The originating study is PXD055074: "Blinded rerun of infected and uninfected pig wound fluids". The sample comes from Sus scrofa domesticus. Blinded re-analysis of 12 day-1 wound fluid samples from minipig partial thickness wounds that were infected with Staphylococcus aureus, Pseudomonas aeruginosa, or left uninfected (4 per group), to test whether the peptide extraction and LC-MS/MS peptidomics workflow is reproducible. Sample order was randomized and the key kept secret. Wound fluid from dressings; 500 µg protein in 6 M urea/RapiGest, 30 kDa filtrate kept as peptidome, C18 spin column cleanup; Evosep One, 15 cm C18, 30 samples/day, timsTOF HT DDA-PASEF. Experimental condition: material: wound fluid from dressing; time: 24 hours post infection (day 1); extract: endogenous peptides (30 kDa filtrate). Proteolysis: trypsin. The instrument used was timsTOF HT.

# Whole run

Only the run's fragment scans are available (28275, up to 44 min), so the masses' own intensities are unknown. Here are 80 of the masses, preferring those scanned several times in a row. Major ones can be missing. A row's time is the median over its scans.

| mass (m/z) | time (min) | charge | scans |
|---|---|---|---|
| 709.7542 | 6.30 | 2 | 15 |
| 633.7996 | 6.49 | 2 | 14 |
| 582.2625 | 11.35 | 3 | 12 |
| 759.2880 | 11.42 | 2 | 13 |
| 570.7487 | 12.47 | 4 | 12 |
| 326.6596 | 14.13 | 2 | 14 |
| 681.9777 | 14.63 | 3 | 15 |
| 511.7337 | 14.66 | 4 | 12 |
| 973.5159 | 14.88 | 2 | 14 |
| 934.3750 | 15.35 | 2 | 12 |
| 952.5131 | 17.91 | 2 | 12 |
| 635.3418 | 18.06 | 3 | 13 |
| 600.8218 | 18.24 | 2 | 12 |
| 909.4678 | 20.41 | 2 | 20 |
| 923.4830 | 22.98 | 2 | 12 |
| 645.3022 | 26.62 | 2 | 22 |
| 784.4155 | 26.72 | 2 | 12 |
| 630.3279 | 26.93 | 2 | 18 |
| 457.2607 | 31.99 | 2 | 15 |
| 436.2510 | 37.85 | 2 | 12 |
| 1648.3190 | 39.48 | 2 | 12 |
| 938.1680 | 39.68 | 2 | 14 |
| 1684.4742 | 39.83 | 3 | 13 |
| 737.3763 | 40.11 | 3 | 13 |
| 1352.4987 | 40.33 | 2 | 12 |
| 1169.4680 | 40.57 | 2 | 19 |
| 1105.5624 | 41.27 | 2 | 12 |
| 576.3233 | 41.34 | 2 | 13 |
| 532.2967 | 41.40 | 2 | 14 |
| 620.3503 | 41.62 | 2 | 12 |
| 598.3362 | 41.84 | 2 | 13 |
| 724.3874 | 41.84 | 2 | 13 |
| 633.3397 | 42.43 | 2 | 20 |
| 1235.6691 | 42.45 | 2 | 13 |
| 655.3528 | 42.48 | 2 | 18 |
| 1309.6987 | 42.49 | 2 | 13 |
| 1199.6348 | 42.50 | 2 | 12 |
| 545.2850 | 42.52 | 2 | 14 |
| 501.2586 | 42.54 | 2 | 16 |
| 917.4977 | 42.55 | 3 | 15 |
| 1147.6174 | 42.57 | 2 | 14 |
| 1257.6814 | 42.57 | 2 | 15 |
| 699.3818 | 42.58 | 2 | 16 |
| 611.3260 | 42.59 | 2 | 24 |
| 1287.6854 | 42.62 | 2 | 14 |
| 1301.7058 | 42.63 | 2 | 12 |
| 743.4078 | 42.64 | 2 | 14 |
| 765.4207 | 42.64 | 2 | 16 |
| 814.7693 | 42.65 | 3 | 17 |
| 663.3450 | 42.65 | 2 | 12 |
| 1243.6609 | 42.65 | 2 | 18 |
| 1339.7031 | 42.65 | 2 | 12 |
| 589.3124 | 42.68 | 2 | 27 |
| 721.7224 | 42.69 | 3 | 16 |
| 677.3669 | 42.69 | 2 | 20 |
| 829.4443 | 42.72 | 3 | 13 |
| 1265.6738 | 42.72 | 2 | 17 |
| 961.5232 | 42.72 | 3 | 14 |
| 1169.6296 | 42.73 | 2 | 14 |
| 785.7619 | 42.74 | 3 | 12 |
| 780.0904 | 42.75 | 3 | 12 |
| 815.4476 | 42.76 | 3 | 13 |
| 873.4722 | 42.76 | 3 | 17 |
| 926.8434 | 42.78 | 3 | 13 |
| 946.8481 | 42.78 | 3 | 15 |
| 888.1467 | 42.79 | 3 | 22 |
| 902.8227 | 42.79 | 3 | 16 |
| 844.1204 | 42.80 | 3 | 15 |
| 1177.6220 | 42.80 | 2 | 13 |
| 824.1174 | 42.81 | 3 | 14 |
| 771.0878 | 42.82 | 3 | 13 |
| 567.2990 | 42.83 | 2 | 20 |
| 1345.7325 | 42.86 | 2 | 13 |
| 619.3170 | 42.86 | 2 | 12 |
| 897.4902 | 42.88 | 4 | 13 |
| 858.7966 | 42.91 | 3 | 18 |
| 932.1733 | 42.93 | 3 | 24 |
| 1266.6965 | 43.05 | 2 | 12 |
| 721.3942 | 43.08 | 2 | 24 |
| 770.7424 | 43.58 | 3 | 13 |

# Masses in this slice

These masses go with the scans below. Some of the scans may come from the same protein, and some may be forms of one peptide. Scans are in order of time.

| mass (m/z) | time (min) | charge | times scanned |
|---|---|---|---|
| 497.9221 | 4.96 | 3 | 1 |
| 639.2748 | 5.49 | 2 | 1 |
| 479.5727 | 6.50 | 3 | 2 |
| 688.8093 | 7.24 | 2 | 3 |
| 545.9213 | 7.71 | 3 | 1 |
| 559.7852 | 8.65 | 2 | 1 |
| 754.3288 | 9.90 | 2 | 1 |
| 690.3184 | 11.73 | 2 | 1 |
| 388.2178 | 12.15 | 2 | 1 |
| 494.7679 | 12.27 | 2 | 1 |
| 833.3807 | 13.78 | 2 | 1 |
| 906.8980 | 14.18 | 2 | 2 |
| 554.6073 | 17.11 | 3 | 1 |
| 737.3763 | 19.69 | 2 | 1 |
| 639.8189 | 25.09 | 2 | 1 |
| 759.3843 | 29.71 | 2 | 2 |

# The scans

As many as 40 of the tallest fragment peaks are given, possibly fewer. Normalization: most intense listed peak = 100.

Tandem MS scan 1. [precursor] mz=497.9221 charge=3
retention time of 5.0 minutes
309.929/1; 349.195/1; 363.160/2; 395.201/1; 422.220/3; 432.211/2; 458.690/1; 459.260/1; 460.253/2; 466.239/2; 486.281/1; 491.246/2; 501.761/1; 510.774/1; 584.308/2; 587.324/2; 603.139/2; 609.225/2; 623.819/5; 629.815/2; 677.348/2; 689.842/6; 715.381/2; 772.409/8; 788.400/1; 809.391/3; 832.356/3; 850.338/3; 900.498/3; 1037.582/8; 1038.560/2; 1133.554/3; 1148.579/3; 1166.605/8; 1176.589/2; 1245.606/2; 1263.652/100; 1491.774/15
Peptide call: LDPEHKGQQGVQR (prob. 0.99)
Marked peaks: 587.32: y5 | 715.38: y6 | 772.41: y7 | 900.50: y8 | 1166.61: y10 | 1263.65: y11 | 689.84: y12++ | 510.77: y9-NH3++ | 1148.58: y10-H2O | 623.82: y11-NH3++ | 395.20: int. EHK

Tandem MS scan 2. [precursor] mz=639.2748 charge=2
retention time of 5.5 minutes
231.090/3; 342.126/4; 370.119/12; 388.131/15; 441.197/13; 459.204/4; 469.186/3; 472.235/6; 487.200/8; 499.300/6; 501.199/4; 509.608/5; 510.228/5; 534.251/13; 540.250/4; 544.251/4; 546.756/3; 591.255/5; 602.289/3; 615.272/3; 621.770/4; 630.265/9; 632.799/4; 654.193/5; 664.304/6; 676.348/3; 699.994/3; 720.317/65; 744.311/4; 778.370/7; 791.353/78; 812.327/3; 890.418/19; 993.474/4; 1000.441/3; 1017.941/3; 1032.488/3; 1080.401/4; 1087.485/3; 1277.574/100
Peptide call: EEEVAGEAKSGGD (prob. 0.99)
Marked peaks: 534.25: y6 | 720.32: y8 | 791.35: y9 | 890.42: y10 | 510.23: y11++ | 388.13: b3 | 487.20: b4 | 615.27: b6 | 744.31: b7 | 1087.49: b11 | 544.25: b11++ | 370.12: b3-H2O | 469.19: b4-H2O | 630.27: parent-H2O++

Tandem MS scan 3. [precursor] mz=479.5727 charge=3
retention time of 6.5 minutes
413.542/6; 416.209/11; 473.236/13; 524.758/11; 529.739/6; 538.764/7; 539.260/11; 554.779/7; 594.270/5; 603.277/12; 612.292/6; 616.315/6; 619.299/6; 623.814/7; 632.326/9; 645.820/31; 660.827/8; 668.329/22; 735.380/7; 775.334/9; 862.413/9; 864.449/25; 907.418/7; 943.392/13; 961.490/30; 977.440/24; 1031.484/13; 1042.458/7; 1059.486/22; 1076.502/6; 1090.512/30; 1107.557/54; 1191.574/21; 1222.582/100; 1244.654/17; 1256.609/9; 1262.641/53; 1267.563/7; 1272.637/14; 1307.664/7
Peptide call: TLDPEHKGQQGVQ (prob. 0.95)
Marked peaks: 616.32: y6 | 1107.56: y10 | 1222.58: y11 | 668.33: y12++ | 1191.57: b11 | 645.82: b12++ | 864.45: y8-NH3 | 1090.51: y10-NH3 | 603.28: y11-NH3++ | 1272.64: b12-H2O

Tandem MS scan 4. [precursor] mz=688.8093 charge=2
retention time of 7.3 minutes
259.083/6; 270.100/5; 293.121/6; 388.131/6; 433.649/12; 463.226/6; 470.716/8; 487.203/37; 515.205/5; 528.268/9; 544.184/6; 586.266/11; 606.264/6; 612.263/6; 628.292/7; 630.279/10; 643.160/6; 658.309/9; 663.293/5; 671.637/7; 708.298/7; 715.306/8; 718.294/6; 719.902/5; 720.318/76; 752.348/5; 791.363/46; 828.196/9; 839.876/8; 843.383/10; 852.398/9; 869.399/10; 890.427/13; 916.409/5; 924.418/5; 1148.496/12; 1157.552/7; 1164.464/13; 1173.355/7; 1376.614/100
Against scan 2, this peptide measures about 99.07 Da heavier. The peaks in common include scan 2's y8, y9 and y10. Moved by the same mass: that scan's b3 to 487.20 (b4 here), b4 to 586.27 (b5 here), b7 to 843.38 (b8 here).
Peptide call: VEEEVAGEAKSGGD (prob. 0.90)
Marked peaks: 663.29: y7 | 720.32: y8 | 791.36: y9 | 890.43: y10 | 1148.50: y12 | 487.20: b4 | 586.27: b5 | 843.38: b8 | 630.28: y13-H2O++ | 1376.61: parent

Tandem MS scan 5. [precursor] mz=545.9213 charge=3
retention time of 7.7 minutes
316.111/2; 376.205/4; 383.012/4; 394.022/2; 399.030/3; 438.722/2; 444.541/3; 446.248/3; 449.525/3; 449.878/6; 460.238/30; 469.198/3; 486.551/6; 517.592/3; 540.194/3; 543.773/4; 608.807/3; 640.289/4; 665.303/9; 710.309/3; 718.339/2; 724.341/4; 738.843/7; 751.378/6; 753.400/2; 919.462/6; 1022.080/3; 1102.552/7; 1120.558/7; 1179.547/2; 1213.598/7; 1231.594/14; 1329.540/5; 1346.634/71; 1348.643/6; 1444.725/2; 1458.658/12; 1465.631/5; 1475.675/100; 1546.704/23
Peptide call: KEDLHQPAPSQDEAA (prob. 0.30)
Marked peaks: 751.38: b6 | 919.46: b8 | 460.24: b8++ | 1231.59: b11 | 1346.63: b12 | 1475.68: b13 | 1546.70: b14 | 543.77: b10-NH3++ | 1213.60: b11-H2O | 665.30: b12-NH3++ | 1458.66: b13-NH3 | 316.11: int. DEA

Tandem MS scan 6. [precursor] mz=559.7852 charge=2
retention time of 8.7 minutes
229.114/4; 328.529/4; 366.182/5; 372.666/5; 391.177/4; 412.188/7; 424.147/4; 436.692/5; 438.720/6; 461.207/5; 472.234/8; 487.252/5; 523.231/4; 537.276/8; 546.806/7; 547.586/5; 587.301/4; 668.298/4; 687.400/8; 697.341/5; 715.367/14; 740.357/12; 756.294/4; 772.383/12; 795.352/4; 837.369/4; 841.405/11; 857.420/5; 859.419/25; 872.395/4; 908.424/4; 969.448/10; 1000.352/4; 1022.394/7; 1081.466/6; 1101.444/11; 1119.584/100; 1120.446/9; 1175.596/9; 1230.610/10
Peptide call: TKVEEQGSQL (prob. 0.80)
Marked peaks: 587.30: b5 | 715.37: b6 | 772.38: b7 | 859.42: b8 | 872.40: y8-NH3 | 697.34: b6-H2O | 841.41: b8-H2O | 969.45: b9-H2O

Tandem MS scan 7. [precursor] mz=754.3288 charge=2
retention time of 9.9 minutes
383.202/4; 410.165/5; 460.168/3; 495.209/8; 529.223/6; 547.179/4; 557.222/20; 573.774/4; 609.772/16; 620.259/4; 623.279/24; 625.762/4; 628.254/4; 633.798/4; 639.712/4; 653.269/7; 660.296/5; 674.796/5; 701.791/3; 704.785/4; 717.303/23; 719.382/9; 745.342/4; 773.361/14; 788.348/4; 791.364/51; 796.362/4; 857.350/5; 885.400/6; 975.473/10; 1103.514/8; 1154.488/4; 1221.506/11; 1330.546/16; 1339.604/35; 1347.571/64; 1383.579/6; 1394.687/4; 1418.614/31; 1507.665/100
Peptide call: EDLHQPAPSQDEAA (prob. 0.99)
Marked peaks: 620.26: y6 | 717.30: y7 | 788.35: y8 | 885.40: y9 | 623.28: b5 | 791.36: b7 | 1103.51: b10 | 609.77: b11++ | 1347.57: b12 | 1418.61: b13 | 773.36: b7-H2O | 1330.55: b12-NH3 | 745.34: parent-H2O++ | 1507.67: parent | 460.17: int. SQDE | 557.22: int. PSQDE | 628.25: int. PSQDEA

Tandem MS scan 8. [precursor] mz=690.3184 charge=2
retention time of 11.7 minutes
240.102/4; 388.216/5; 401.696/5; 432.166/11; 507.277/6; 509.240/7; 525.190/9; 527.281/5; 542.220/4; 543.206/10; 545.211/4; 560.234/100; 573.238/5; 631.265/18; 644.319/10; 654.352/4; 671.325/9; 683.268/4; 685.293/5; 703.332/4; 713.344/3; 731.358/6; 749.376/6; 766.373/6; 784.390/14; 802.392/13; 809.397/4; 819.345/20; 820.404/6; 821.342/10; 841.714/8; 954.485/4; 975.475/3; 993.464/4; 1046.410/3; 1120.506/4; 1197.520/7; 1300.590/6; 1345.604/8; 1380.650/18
Peptide call: VSISSSTSAPSDNQ (prob. 0.60)
Marked peaks: 560.23: y5 | 631.27: y6 | 819.35: y8 | 749.38: b8 | 820.40: b9 | 542.22: y5-H2O | 543.21: y5-NH3 | 644.32: b7-H2O | 731.36: b8-H2O | 802.39: b9-H2O

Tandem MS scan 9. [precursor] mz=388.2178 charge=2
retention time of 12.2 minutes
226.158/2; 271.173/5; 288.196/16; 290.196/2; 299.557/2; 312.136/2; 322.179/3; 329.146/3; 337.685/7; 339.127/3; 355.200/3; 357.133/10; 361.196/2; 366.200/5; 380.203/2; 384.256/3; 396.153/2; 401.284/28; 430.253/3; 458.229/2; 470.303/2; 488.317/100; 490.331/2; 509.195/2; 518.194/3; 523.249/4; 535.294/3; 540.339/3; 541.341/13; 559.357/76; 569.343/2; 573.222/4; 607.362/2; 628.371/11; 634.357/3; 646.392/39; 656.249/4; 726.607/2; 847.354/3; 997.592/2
Peptide call: ESASLLR (prob. 0.99)
Marked peaks: 401.28: y3 | 488.32: y4 | 559.36: y5 | 646.39: y6 | 271.17: y2-NH3 | 384.26: y3-NH3 | 470.30: y4-H2O | 541.34: y5-H2O | 628.37: y6-H2O

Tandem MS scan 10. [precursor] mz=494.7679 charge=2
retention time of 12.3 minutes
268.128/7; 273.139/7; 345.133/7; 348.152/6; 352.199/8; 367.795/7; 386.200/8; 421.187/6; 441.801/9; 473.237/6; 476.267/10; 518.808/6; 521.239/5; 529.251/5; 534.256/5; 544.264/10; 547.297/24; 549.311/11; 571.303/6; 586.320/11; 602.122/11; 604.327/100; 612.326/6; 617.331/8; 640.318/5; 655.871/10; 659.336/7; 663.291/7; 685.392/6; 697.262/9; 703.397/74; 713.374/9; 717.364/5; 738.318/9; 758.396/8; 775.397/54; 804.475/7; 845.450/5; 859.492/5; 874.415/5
Peptide call: EGVVGAVEKT (prob. 0.99)
Marked peaks: 476.27: y4 | 547.30: y5 | 604.33: y6 | 703.40: y7 | 352.20: y7++ | 859.49: y9 | 612.33: b7 | 586.32: y6-H2O | 685.39: y7-H2O | 268.13: b3-H2O

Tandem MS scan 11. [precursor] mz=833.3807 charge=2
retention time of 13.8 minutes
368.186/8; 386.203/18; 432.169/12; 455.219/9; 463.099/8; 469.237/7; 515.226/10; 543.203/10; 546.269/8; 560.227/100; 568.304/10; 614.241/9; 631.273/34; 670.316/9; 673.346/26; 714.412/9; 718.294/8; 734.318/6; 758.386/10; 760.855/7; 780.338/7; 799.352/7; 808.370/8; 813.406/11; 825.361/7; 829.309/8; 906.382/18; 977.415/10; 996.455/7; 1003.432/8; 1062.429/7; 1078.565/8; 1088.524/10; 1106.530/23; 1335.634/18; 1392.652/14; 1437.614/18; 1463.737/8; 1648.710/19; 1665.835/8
Peptide call: QSAVSISSSTSAPSDNQ (prob. 0.90)
Marked peaks: 560.23: y5 | 631.27: y6 | 718.29: y7 | 906.38: y9 | 386.20: b4 | 673.35: b7 | 1106.53: b12 | 543.20: y5-NH3 | 614.24: y6-NH3 | 1062.43: y11-H2O | 368.19: b4-H2O | 455.22: b5-H2O | 568.30: b6-H2O | 1088.52: b12-H2O

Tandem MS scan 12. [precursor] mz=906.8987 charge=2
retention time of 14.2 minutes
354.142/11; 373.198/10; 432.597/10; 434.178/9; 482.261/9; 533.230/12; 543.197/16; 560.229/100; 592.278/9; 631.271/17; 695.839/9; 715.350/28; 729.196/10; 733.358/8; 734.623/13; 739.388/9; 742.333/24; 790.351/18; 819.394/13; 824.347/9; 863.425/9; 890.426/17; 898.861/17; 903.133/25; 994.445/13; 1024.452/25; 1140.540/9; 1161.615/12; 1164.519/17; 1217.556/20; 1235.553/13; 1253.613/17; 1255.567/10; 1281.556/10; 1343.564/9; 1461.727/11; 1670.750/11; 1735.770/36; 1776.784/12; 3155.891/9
Against scan 11, the neutral mass is about 147.04 Da heavier. Shared peaks include scan 11's y5 and y6. Shifted by that mass: scan 11's b4 to 533.23 (b5 here).
Peptide call: M[Oxidation]QSAVSISSSTSAPSDNQ (prob. 0.90)
Marked peaks: 560.23: y5 | 631.27: y6 | 434.18: b4 | 533.23: b5 | 733.36: b7 | 994.45: b10 | 543.20: y5-NH3 | 715.35: b7-H2O | 1164.52: b12-H2O | 1235.55: b13-H2O

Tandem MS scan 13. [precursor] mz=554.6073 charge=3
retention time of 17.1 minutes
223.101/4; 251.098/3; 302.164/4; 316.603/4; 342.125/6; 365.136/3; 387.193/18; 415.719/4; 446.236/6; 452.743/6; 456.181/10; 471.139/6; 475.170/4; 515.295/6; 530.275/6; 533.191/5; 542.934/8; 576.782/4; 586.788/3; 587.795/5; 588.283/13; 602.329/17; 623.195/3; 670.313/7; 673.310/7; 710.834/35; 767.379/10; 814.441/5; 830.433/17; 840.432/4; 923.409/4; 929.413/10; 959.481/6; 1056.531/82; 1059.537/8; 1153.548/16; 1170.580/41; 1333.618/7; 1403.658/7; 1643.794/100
Peptide call: QISYNPEDLSKPDR (prob. 0.99)
Marked peaks: 387.19: y3 | 515.30: y4 | 602.33: y5 | 830.43: y7 | 415.72: y7++ | 959.48: y8 | 1056.53: y9 | 1170.58: y10 | 1333.62: y11 | 710.83: y12++ | 767.38: y13++ | 1153.55: y10-NH3 | 576.78: y10-H2O++ | 1403.66: y12-NH3 | 588.28: b5-H2O | 929.41: b8-H2O

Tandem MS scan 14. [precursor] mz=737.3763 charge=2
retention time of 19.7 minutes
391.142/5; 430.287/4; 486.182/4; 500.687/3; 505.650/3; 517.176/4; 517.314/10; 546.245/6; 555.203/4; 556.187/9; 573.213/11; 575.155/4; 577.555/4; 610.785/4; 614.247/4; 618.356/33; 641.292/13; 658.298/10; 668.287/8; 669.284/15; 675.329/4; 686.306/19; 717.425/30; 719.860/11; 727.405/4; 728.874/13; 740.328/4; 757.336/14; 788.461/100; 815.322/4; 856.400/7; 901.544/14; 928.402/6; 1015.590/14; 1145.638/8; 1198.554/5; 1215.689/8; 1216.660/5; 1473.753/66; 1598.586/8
Peptide call: EEAENIAVTSGVVR (prob. 0.99)
Marked peaks: 517.31: y5 | 618.36: y6 | 717.43: y7 | 788.46: y8 | 901.54: y9 | 1015.59: y10 | 573.21: b5 | 686.31: b6 | 757.34: b7 | 856.40: b8 | 555.20: b5-H2O | 556.19: b5-NH3 | 668.29: b6-H2O | 728.87: parent-NH3++ | 1473.75: parent

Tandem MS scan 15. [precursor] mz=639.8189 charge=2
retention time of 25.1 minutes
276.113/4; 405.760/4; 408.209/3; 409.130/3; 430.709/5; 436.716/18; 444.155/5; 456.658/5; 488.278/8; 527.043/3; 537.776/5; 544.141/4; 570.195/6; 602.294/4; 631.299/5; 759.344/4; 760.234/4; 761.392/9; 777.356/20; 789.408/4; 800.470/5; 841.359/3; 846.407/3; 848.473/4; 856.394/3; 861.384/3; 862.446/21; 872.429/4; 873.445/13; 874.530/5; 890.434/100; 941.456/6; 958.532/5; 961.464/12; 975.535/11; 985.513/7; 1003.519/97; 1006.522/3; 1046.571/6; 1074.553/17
Peptide call: ENERFTLIAEG (prob. 0.99)
Marked peaks: 777.36: b6 | 890.43: b7 | 1003.52: b8 | 1074.55: b9 | 537.78: b9++ | 602.29: b10++ | 759.34: b6-H2O | 872.43: b7-H2O | 436.72: b7-H2O++ | 985.51: b8-H2O | 631.30: parent-NH3++

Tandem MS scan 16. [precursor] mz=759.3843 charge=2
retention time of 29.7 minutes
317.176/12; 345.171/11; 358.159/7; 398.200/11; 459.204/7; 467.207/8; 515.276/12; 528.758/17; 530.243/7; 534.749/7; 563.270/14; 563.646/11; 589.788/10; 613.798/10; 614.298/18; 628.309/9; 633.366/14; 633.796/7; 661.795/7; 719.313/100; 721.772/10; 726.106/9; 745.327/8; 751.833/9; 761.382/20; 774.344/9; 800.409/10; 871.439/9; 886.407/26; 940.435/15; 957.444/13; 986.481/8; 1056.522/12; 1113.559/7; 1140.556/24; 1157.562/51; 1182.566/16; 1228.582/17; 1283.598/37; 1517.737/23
Peptide call: TVEEAENIAVTSGVV (prob. 0.90)
Marked peaks: 459.20: b4 | 530.24: b5 | 886.41: b8 | 957.44: b9 | 1056.52: b10 | 1157.56: b11 | 1283.60: b13-H2O | 358.16: int. VEE

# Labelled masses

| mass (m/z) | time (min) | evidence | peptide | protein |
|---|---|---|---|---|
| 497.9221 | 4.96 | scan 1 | LDPEHKGQQGVQR | C3 |
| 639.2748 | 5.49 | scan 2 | EEEVAGEAKSGGD | Gamma-synuclein (A0A4X1VGJ5) |
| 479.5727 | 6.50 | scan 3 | TLDPEHKGQQGVQ | C3 |
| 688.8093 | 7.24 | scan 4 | VEEEVAGEAKSGGD | Gamma-synuclein (A0A4X1VGJ5) |
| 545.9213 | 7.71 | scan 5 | KEDLHQPAPSQDEAA (only a guess) | Gamma-synuclein (A0A4X1VGJ5), if the peptide is right |
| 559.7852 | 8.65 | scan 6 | TKVEEQGSQL (uncertain) | APOE, if the peptide is right |
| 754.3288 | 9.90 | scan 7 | EDLHQPAPSQDEAA | Gamma-synuclein (A0A4X1VGJ5) |
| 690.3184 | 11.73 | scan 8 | VSISSSTSAPSDNQ (uncertain) | APOE, if the peptide is right |
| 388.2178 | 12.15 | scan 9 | ESASLLR | C3 |
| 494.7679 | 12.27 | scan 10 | EGVVGAVEKT | Gamma-synuclein (A0A4X1VGJ5) |
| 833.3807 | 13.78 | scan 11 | QSAVSISSSTSAPSDNQ | APOE |
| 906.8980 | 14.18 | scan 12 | M[Oxidation]QSAVSISSSTSAPSDNQ | APOE |
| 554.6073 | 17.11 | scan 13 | QISYNPEDLSKPDR | FGG |
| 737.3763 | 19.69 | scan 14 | EEAENIAVTSGVVR | Gamma-synuclein (A0A4X1VGJ5) |
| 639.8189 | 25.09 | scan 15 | ENERFTLIAEG | a variant or close relative of C3 |
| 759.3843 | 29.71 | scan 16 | TVEEAENIAVTSGVV | Gamma-synuclein (A0A4X1VGJ5) |

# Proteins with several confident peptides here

- Scans 1, 3, 9 and 15: 4 peptides of Complement C3 (C3, P01025) or of its close relatives.
- Scans 2, 4, 7, 10, 14 and 16: 6 peptides of Gamma-synuclein (A0A4X1VGJ5). These scans cover residues 51-60, 119-134, 136-149 and 151-164 of its 164 residues. Scan 5 may belong here too.
- Scans 11 and 12: 2 peptides of Apolipoprotein E (APOE, P18650). These scans cover residues 300-317 of its 317 residues. Scans 6 and 8 may belong here too.